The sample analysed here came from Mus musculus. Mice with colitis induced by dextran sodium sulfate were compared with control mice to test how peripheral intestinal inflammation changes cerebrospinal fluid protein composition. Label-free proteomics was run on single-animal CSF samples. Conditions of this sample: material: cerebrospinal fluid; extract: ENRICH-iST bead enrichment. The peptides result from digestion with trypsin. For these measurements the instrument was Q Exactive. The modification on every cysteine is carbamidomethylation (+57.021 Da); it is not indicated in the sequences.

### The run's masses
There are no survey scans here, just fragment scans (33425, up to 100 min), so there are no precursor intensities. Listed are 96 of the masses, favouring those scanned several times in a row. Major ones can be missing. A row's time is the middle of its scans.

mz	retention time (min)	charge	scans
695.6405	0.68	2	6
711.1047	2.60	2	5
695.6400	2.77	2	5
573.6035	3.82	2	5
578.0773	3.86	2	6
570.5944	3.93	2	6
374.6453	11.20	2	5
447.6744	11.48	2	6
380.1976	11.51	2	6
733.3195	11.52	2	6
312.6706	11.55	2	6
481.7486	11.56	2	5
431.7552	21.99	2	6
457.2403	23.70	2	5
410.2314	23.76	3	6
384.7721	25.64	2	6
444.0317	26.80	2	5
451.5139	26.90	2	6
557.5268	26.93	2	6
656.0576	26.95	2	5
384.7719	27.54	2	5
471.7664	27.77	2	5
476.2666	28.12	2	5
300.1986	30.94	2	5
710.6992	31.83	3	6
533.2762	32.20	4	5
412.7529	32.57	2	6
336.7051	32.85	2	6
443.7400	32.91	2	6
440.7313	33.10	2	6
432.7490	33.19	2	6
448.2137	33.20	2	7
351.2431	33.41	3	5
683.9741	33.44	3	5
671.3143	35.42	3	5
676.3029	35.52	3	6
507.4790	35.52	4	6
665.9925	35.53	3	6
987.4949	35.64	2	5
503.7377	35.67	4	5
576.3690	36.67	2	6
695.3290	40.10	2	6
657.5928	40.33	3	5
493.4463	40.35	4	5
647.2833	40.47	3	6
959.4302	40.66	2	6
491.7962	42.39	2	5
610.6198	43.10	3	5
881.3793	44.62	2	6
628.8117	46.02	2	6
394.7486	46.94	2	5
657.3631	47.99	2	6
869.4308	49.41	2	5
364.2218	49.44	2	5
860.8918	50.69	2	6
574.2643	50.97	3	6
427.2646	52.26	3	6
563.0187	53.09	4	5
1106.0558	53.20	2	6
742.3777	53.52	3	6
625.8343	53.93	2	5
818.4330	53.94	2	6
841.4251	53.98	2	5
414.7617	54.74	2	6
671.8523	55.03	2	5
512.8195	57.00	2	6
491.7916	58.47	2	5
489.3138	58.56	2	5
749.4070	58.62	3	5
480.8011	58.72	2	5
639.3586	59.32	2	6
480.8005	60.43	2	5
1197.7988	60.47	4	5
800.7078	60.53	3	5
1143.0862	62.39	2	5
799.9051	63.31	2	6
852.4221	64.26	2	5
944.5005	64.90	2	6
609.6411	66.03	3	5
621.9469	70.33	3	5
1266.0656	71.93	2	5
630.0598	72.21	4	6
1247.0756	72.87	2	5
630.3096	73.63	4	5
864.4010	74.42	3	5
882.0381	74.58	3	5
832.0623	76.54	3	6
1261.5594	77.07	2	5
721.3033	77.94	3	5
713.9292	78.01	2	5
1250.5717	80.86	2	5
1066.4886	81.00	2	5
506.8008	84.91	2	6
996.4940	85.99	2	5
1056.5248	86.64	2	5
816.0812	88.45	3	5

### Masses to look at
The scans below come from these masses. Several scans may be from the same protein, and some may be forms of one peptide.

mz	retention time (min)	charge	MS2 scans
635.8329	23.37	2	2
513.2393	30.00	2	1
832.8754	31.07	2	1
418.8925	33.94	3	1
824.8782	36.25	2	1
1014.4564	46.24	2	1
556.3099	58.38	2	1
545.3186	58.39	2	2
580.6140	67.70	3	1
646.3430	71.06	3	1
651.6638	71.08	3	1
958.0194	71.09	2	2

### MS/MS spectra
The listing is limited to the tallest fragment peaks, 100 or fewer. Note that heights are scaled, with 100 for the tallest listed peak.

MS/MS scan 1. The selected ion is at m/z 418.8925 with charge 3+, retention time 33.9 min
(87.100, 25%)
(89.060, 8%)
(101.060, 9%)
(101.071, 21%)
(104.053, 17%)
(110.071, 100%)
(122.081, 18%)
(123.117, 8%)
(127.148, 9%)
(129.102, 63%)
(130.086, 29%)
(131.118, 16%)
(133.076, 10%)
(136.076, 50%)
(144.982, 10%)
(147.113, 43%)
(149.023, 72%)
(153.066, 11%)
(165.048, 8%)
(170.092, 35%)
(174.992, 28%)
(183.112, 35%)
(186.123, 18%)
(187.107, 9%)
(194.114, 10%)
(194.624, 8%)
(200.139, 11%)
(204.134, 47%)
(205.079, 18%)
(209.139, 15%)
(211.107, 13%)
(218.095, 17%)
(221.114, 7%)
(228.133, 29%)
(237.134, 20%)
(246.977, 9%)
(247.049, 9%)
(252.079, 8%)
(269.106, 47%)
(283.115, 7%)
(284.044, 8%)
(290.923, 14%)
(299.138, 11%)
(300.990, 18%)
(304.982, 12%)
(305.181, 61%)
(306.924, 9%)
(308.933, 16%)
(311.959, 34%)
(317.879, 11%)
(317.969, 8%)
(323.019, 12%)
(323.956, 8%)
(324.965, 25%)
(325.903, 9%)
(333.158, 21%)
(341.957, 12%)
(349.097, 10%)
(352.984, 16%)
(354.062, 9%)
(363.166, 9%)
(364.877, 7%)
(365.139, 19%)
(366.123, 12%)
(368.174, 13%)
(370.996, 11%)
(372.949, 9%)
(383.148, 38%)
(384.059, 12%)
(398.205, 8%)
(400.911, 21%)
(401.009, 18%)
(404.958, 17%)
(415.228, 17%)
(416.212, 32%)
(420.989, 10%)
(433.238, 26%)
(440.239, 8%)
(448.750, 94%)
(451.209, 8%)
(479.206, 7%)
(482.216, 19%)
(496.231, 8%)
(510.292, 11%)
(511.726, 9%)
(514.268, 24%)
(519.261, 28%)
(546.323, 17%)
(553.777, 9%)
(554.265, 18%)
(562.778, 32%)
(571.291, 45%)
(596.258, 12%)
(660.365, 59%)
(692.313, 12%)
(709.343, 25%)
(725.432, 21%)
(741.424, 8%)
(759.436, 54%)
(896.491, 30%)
Putative peptide: LNMHVNIQTGK (99%)
Ion assignments: 101.071 imm(Q), 104.053 imm(M), 110.071 imm(H), 129.102 y1-H2O, 130.086 y1-NH3, 147.113 y1, 186.123 y2-H2O, 187.107 y2-NH3, 200.139 a2, 204.134 y2, 209.139 int HV-CO, 211.107 b2-NH3, 228.133 b2, 237.134 int HV, 269.106 int MH, 305.181 y3, 368.174 int MHV, 383.148 int NMH, 415.228 y4-H2O, 416.212 y4-NH3, 433.238 y4, 440.239 y8-NH3++, 448.750 y8++, 479.206 b4-NH3, 482.216 int NMHV, 496.231 b4, 514.268 y9++, 546.323 y5, 562.778 y10-NH3++, 571.291 y10++, 660.365 y6, 692.313 b6-NH3, 709.343 b6, 741.424 y7-H2O, 759.436 y7, 896.491 y8

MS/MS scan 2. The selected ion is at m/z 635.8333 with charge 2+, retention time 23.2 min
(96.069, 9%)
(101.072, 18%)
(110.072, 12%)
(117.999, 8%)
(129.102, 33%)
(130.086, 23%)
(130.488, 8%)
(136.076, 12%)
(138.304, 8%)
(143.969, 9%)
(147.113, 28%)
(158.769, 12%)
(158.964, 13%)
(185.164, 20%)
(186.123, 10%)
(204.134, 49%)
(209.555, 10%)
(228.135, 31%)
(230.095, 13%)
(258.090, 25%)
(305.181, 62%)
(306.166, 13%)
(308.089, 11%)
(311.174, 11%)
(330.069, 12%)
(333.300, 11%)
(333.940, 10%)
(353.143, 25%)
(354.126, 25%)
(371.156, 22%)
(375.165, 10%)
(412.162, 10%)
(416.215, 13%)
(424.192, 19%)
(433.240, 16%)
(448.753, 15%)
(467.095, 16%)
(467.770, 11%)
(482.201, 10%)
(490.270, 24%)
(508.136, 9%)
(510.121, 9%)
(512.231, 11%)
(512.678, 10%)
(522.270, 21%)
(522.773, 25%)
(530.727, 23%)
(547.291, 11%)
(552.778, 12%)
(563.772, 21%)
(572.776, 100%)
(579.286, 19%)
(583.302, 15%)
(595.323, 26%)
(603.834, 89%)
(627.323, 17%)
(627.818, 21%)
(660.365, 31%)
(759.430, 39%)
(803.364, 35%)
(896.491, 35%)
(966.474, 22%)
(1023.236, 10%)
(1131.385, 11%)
Compared with scan 1, this peptide measures about 16.00 Da heavier. Recurring here: scan 1's y1, y2, y3, y4, y6, y7, y8 and y8++. Shifted by that mass, divided by the ion's charge: scan 1's b4 to 512.231, y9++ to 522.270, y10++ to 579.286.
Putative peptide: LNM(+15.99)HVNIQTGK (99%)
Ion assignments: 101.072 imm(Q), 110.072 imm(H), 129.102 y1-H2O, 130.086 y1-NH3, 147.113 y1, 186.123 y2-H2O, 204.134 y2, 228.135 b2, 305.181 y3, 311.174 b3-CH4SO, 375.165 b3, 416.215 y4-NH3, 433.240 y4, 448.753 y8++, 490.270 y9-CH4SO++, 512.231 b4, 522.270 y9++, 522.773 y9++ 13C, 547.291 y10-CH4SO++, 579.286 y10++, 603.834 p-CH4SO++, 627.323 p-NH3++, 660.365 y6, 759.430 y7, 896.491 y8, 966.474 b8

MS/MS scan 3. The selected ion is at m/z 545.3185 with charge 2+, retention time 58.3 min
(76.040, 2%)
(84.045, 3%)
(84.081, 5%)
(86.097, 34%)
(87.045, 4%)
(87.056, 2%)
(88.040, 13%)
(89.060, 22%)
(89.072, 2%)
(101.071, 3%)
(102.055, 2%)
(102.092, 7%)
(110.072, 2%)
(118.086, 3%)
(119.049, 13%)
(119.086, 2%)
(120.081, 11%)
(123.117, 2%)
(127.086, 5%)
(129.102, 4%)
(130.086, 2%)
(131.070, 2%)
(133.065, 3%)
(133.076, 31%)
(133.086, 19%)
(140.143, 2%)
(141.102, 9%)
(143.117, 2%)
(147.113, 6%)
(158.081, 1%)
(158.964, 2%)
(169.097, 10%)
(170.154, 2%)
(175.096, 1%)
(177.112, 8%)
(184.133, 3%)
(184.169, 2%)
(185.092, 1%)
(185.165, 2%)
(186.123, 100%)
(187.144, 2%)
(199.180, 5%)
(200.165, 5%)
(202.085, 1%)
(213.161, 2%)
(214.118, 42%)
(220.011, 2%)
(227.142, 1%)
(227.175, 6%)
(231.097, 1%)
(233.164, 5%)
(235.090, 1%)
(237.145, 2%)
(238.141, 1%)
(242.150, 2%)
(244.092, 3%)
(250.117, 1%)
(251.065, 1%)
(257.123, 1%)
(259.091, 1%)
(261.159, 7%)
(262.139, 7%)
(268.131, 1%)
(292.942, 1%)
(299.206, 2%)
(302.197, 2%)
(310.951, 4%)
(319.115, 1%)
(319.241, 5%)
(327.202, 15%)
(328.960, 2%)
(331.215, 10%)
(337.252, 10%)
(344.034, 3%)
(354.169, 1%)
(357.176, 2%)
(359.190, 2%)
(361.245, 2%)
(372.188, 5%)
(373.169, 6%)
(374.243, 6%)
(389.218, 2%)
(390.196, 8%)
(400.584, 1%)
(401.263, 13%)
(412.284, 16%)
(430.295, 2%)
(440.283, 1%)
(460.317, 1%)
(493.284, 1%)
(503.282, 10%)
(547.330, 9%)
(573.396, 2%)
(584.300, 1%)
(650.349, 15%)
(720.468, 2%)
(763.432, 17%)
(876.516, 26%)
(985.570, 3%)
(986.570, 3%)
Putative peptide: NVLLFLQDK (99%)
Ion assignments: 84.045 imm(Q-NH3), 84.081 imm(K-NH3), 86.097 imm(L/I), 87.056 a1, 88.040 imm(D), 101.071 imm(Q), 120.081 imm(F), 129.102 y1-H2O, 130.086 y1-NH3, 147.113 y1, 185.165 int VL-CO, 186.123 a2, 199.180 int LL-CO, 213.161 int VL, 214.118 b2, 227.175 int LL, 233.164 int LF-CO, 242.150 int LQ, 244.092 int QD, 261.159 int LF, 262.139 y2, 299.206 a3, 327.202 b3, 357.176 int LQD, 372.188 y3-H2O, 373.169 y3-NH3, 374.243 int LLF, 389.218 int FLQ, 390.196 y3, 440.283 b4, 503.282 y4, 650.349 y5, 763.432 y6, 876.516 y7

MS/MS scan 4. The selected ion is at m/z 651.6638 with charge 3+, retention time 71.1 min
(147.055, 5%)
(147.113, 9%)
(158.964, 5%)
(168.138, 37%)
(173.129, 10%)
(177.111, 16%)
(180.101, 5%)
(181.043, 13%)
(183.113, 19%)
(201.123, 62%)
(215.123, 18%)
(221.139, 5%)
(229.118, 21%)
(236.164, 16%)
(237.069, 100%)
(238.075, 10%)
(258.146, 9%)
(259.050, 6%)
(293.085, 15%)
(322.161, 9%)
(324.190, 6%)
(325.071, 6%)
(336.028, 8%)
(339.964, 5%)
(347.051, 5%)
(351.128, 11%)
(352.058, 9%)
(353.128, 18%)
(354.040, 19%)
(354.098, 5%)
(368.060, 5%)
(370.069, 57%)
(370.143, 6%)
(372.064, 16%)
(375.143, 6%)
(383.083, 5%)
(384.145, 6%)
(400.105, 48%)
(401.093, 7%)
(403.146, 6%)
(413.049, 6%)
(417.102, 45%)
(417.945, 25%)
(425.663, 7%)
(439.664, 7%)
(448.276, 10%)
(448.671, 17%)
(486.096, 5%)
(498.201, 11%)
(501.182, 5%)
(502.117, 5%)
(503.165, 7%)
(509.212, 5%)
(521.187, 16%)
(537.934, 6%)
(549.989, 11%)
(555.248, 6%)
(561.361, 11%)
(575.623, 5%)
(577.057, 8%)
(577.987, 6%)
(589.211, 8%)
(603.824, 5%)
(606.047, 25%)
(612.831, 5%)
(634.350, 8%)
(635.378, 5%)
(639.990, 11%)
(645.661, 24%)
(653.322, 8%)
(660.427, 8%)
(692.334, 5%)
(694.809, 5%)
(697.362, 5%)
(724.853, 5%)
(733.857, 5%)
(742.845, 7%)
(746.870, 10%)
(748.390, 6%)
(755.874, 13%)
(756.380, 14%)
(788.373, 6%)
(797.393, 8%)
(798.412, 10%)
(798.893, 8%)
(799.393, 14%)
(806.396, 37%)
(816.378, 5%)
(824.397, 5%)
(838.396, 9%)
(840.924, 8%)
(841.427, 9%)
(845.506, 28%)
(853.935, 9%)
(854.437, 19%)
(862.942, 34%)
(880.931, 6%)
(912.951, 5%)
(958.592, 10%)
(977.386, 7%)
Putative peptide: EVLTGNDEVIGQVLSTLK with a calcium ion in place of two protons (+37.947 Da) (unlocalised) (90%)
Ion assignments: 147.113 y1, 201.123 a2, 229.118 b2, 324.190 b3-H2O, 448.276 y4, 537.934 y15+++, 561.361 y5, 603.824 y11-H2O++, 612.831 y11++, 645.661 p-H2O+++, 660.427 y6, 746.870 y14-H2O++, 755.874 y14++, 756.380 y14++ 13C, 797.393 y15-H2O++, 806.396 y15++, 845.506 y8, 853.935 y16-H2O++, 854.437 y16-H2O++ 13C, 862.942 y16++, 958.592 y9, 977.386 b9-H2O

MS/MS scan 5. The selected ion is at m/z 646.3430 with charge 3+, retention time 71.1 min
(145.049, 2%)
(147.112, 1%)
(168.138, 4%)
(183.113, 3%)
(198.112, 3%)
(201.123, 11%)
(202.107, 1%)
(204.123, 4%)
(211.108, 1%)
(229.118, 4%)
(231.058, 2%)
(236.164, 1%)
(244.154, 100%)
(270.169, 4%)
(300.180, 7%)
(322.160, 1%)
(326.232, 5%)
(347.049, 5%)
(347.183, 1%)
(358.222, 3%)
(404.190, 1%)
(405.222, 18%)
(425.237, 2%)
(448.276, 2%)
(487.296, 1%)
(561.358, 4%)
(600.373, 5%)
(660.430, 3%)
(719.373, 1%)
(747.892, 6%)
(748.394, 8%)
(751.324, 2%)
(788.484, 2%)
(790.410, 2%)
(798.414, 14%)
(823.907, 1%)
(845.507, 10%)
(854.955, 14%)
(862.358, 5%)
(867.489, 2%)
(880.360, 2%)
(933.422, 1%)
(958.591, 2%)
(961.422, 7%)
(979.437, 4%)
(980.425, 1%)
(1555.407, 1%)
Relative to scan 4, this peptide measures about 15.96 Da lighter. Shared peaks include that scan's b2, y1, y4, y5, y6, y8 and y9. Moved by the same mass, divided by the ion's charge: scan 4's y14++ to 747.892, y15++ to 798.414, y16++ to 854.955.
Putative peptide: EVLTGNDEVIGQVLSTLK and a sodium ion in place of a proton (+21.982 Da), position not fixed by the fragments (90%)
Ion assignments: 147.112 y1, 201.123 a2, 211.108 b2-H2O, 229.118 b2, 425.237 b4-H2O, 448.276 y4, 561.358 y5, 660.430 y6, 719.373 y13++, 747.892 y14++, 748.394 y14++ 13C, 751.324 b7, 788.484 y7, 798.414 y15++, 845.507 y8, 854.955 y16++, 862.358 b8-H2O, 880.360 b8, 958.591 y9, 961.422 b9-H2O, 979.437 b9

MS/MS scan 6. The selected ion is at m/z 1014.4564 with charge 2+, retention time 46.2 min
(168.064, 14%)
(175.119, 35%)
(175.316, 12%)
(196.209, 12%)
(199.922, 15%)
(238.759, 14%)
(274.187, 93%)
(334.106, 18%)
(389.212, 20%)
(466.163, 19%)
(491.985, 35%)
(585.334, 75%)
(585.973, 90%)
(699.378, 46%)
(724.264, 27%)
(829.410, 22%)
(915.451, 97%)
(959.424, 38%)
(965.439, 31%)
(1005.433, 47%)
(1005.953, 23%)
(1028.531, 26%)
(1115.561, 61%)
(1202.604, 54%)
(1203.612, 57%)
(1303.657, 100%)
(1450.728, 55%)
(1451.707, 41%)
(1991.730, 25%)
Putative peptide: ADM(+15.99)DQFTSSISENPVDVR picked at isotope +1 (99%)
Ion assignments: 175.119 y1, 274.187 y2, 334.106 b3, 389.212 y3, 585.334 y5, 699.378 y6, 724.264 b6, 915.451 y8, 1005.433 p-NH3++, 1028.531 y9, 1115.561 y10, 1202.604 y11, 1203.612 y11 13C, 1303.657 y12, 1450.728 y13

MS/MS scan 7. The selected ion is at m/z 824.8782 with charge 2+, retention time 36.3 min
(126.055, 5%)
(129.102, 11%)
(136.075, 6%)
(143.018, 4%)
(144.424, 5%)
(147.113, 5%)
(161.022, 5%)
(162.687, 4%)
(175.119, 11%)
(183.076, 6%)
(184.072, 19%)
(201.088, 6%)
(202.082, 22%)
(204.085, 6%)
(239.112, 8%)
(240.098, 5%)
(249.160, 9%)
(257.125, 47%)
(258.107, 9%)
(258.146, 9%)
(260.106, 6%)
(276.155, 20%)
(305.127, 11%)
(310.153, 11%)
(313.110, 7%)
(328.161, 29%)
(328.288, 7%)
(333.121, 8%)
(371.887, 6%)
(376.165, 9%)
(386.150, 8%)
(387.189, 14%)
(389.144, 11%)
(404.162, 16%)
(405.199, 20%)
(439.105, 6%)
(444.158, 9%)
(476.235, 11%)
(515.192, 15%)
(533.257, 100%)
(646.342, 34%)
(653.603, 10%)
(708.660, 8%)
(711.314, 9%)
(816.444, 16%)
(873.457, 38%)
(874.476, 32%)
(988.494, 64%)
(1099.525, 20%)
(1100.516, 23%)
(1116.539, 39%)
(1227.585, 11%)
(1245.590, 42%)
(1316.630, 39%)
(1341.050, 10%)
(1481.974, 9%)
Putative peptide: GSGMAEQDGGLIGAEEK (99%)
Ion assignments: 129.102 y1-H2O, 147.113 y1, 183.076 int AE-H2O, 184.072 b3-H2O, 201.088 int AE, 202.082 b3, 240.098 int EQ-H2O, 258.107 int EQ, 258.146 y2-H2O, 260.106 int GMA, 276.155 y2, 305.127 a4, 333.121 b4, 376.165 a5, 386.150 b5-H2O, 387.189 y3-H2O, 404.162 b5, 405.199 y3, 476.235 y4, 515.192 b6-H2O, 533.257 y5, 646.342 y6, 816.444 y8, 873.457 y9, 988.494 y10, 1099.525 y11-NH3, 1116.539 y11, 1227.585 y12-H2O, 1245.590 y12, 1316.630 y13

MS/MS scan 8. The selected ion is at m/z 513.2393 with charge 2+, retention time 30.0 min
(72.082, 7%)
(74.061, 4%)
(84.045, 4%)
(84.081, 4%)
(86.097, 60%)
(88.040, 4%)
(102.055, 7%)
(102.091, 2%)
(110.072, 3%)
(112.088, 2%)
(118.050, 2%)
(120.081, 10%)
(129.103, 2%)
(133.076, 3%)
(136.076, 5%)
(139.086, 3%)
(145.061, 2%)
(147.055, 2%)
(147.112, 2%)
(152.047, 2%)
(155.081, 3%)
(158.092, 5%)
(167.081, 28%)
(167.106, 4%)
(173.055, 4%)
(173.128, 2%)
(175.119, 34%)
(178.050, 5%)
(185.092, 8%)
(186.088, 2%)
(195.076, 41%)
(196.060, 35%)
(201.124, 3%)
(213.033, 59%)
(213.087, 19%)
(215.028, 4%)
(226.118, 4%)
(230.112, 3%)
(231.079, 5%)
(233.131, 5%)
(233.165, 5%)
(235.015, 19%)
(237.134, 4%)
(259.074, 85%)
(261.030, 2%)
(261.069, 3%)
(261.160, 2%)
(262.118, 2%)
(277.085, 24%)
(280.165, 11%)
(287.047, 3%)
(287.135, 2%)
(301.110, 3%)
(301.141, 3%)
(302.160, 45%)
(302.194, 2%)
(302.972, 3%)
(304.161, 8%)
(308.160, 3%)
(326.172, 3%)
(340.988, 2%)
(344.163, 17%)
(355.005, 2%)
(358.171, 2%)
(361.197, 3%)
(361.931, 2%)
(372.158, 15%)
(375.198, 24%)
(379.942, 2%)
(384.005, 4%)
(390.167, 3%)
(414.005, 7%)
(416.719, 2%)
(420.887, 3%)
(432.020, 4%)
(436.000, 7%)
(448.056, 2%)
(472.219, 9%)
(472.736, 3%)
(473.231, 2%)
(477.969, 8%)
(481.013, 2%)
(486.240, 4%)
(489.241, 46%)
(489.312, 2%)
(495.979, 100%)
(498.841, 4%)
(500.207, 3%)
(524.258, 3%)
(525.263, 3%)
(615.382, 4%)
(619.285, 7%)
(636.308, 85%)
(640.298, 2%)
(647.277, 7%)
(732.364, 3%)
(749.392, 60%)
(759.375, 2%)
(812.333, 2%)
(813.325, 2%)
Putative peptide: EM(+15.99)IFNAER (99%)
Ion assignments: 84.045 imm(E-H2O), 86.097 imm(L/I), 102.055 a1, 112.088 imm(R-NH3), 120.081 imm(F), 158.092 y1-NH3, 175.119 y1, 186.088 int NA, 213.087 b2-CH4SO, 233.165 int IF-CO, 259.074 b2-H2O, 261.160 int IF, 262.118 int FN, 277.085 b2, 287.135 y2-NH3, 304.161 y2, 326.172 b3-CH4SO, 358.171 y3-NH3, 372.158 b3-H2O, 375.198 y3, 390.167 b3, 472.219 y4-NH3, 489.241 y4, 619.285 y5-NH3, 636.308 y5, 732.364 y6-NH3, 749.392 y6

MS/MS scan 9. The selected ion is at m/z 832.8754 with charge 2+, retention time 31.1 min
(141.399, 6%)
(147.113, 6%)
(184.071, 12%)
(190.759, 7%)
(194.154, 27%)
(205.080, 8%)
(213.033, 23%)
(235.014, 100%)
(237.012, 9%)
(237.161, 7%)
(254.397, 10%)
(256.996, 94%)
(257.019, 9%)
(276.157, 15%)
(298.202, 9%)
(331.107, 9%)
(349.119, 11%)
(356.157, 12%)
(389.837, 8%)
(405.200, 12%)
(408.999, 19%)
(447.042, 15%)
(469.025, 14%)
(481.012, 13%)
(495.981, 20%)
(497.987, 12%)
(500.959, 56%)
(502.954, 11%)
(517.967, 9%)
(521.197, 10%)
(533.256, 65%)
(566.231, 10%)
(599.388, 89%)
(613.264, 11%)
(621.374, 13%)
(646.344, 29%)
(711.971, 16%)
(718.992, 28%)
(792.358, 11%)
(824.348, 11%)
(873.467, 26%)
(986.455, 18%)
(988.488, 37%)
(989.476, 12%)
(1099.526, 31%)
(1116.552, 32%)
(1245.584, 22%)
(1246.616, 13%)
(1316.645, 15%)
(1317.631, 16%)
Against scan 7, this peptide measures about 15.99 Da heavier. The peaks in common include scan 7's y3, y5, y6, y9, y10, y11, y12 and y13. Shifted by that mass: that scan's b4 to 349.119.
Putative peptide: GSGM(+15.99)AEQDGGLIGAEEK (99%)
Ion assignments: 147.113 y1, 184.071 b3-H2O, 276.157 y2, 331.107 b4-H2O, 349.119 b4, 356.157 b5-CH4SO, 405.200 y3, 533.256 y5, 646.344 y6, 824.348 p-NH3++, 873.467 y9, 988.488 y10, 1099.526 y11-NH3, 1116.552 y11, 1245.584 y12, 1316.645 y13

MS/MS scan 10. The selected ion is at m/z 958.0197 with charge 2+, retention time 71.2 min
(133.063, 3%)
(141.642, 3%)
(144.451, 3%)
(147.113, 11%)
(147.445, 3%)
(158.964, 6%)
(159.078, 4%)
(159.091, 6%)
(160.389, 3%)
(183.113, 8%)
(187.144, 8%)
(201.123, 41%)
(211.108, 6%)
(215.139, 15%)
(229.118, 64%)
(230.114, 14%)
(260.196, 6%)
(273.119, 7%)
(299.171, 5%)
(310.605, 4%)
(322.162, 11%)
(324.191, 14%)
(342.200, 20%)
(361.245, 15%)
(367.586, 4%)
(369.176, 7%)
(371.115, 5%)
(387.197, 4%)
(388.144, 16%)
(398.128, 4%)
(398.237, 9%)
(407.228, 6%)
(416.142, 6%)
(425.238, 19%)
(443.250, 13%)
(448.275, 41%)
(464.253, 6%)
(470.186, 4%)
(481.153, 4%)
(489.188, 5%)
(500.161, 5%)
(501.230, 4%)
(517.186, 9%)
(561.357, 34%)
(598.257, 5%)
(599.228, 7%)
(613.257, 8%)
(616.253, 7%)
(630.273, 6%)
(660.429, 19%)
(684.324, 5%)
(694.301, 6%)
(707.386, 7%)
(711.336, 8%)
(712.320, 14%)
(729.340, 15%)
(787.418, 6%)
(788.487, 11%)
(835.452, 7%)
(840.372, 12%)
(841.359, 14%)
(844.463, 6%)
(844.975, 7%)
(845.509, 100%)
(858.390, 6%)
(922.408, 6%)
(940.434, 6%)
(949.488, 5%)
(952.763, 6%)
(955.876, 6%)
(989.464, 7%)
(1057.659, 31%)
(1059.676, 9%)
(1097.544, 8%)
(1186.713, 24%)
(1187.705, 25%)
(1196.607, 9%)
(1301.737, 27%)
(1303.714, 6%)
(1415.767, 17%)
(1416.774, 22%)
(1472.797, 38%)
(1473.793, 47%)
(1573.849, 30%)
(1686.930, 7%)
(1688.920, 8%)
Against scan 5, this peptide measures about 21.98 Da lighter. The peaks in common include scan 5's b2, y1, y4, y5, y6, y7 and y8. Shifted by that mass, divided by the ion's charge: scan 5's b7 to 729.340, b8 to 858.390, y15++ to 787.418.
Putative peptide: EVLTGNDEVIGQVLSTLK (99%)
Ion assignments: 147.113 y1, 159.078 int TG, 187.144 int LT-CO, 201.123 a2, 211.108 b2-H2O, 215.139 int LT, 229.118 b2, 260.196 y2, 273.119 int TGN, 299.171 int IGQ, 324.191 b3-H2O, 342.200 b3, 361.245 y3, 388.144 int TGND, 398.237 int VIGQ, 416.142 int GNDE, 425.238 b4-H2O, 443.250 b4, 448.275 y4, 561.357 y5, 660.429 y6, 711.336 b7-H2O, 712.320 b7-NH3, 729.340 b7, 787.418 y15++, 788.487 y7, 835.452 y16-NH3++, 840.372 b8-H2O, 841.359 b8-NH3, 845.509 y8, 858.390 b8, 940.434 b9-NH3, 1057.659 y10, 1186.713 y11, 1301.737 y12, 1415.767 y13, 1416.774 y13 13C, 1472.797 y14, 1473.793 y14 13C, 1573.849 y15, 1686.930 y16

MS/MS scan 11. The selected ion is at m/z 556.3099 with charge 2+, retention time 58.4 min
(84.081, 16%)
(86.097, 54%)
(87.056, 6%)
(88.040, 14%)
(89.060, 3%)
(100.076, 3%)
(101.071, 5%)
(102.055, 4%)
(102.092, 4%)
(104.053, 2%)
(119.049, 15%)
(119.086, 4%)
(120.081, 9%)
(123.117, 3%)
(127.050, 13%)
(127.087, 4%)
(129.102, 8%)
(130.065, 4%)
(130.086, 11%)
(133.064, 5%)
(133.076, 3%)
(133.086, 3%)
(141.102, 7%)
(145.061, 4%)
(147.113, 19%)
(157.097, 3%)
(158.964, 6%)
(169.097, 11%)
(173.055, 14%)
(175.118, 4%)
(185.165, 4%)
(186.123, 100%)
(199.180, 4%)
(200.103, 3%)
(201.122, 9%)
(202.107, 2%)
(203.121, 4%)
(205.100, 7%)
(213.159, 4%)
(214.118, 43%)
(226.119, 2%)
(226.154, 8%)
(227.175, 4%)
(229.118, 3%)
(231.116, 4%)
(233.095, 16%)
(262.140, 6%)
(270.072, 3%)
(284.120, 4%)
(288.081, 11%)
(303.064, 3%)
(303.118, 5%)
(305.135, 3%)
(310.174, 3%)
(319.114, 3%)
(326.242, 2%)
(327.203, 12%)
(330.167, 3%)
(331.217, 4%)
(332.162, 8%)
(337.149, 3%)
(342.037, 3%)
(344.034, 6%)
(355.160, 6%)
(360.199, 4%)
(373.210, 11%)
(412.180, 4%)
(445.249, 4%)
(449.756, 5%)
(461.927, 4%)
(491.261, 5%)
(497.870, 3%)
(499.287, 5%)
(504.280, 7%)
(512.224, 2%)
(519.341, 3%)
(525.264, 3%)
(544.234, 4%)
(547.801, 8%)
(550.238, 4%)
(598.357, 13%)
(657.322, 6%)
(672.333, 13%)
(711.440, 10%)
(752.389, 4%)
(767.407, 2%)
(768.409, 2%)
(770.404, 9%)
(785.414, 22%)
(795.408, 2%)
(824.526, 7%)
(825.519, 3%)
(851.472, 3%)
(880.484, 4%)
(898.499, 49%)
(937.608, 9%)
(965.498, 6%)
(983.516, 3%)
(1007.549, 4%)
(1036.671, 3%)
Compared with scan 3, this peptide measures about 21.98 Da heavier. Shared peaks include scan 3's b2, b3 and y1. Shifted by that mass: that scan's y2 to 284.120, y3 to 412.180, y4 to 525.264, y5 to 672.333, y6 to 785.414.
Putative peptide: NVLLFLQDK with a sodium ion in place of a proton (+21.982 Da) (unlocalised) (90%)
Ion assignments: 84.081 imm(K-NH3), 86.097 imm(L/I), 87.056 a1, 101.071 imm(Q), 120.081 imm(F), 129.102 y1-H2O, 130.086 y1-NH3, 147.113 y1, 185.165 int VL-CO, 186.123 a2, 199.180 int LL-CO, 213.159 int VL, 214.118 b2, 227.175 int LL, 284.120 y2, 310.174 b3-NH3, 326.242 int VLL, 327.203 b3, 412.180 y3, 449.756 y7++, 499.287 y8++, 525.264 y4, 547.801 p-NH3++, 672.333 y5, 767.407 y6-H2O, 785.414 y6, 880.484 y7-H2O, 898.499 y7, 965.498 b8

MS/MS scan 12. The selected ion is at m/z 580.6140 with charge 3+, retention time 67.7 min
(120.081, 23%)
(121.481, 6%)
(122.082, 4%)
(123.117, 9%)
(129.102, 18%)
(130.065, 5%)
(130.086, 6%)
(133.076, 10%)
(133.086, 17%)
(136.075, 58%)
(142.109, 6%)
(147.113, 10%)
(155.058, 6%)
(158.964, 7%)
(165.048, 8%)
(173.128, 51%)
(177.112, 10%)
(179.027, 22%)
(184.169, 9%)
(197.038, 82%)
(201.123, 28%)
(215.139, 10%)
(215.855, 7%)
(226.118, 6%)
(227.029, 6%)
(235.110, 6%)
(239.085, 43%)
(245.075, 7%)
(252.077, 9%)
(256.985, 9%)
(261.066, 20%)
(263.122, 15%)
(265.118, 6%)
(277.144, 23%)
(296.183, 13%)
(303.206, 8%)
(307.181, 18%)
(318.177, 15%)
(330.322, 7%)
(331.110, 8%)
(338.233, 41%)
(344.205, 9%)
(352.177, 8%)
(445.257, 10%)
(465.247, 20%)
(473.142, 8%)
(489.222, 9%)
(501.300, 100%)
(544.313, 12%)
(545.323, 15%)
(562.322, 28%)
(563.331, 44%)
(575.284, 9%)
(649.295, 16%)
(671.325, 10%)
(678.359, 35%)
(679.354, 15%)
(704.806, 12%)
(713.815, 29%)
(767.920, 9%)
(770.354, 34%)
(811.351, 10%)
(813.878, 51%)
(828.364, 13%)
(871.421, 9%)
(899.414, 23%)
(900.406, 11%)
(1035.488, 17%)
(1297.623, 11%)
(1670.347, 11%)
Putative peptide: LSIEDFTAYGGVFGNK + a sodium ion in place of a proton (+21.982 Da) (site open) (90%)
Ion assignments: 120.081 imm(F), 129.102 y1-H2O, 130.086 y1-NH3, 136.075 imm(Y), 147.113 y1, 173.128 a2, 201.123 b2, 318.177 y3, 465.247 y4, 649.295 y12++, 678.359 y7, 704.806 y13-H2O++, 713.815 y13++, 770.354 y14++, 813.878 y15++, 828.364 b7, 871.421 a8, 899.414 b8

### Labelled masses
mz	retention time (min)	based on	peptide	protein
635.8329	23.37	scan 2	LNM(+15.99)HVNIQTGK	Aplp2
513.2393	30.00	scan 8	EM(+15.99)IFNAER	Aplp2
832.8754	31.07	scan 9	GSGM(+15.99)AEQDGGLIGAEEK	Aplp2
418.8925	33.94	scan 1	LNMHVNIQTGK	Aplp2
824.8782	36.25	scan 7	GSGMAEQDGGLIGAEEK	Aplp2
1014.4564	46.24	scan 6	ADM(+15.99)DQFTSSISENPVDVR picked at isotope +1	Aplp2
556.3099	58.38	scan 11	NVLLFLQDK, carrying a sodium ion in place of a proton (+21.982 Da) at an undetermined site	Atp6ap1
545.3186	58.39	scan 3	NVLLFLQDK	Atp6ap1
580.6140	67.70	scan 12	LSIEDFTAYGGVFGNK + a sodium ion in place of a proton (+21.982 Da) (site open)	Atp6ap1
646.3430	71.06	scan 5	EVLTGNDEVIGQVLSTLK with a sodium ion in place of a proton (+21.982 Da) (unlocalised)	Atp6ap1
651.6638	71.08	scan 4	EVLTGNDEVIGQVLSTLK + a calcium ion in place of two protons (+37.947 Da) (site open)	Atp6ap1
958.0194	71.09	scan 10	EVLTGNDEVIGQVLSTLK	Atp6ap1

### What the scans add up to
- Scans 1, 2, 6, 7, 8 and 9: 4 peptides of Amyloid beta precursor like protein 2 (Aplp2, Q06335). These scans cover residues 59-69, 514-531, 569-585 and 607-614 of its 707 residues.
- Scans 3, 4, 5, 10, 11 and 12: 3 peptides of V-type proton ATPase subunit S1 (Atp6ap1, Q9R1Q9). These scans cover residues 82-106 and 188-205 of its 463 residues.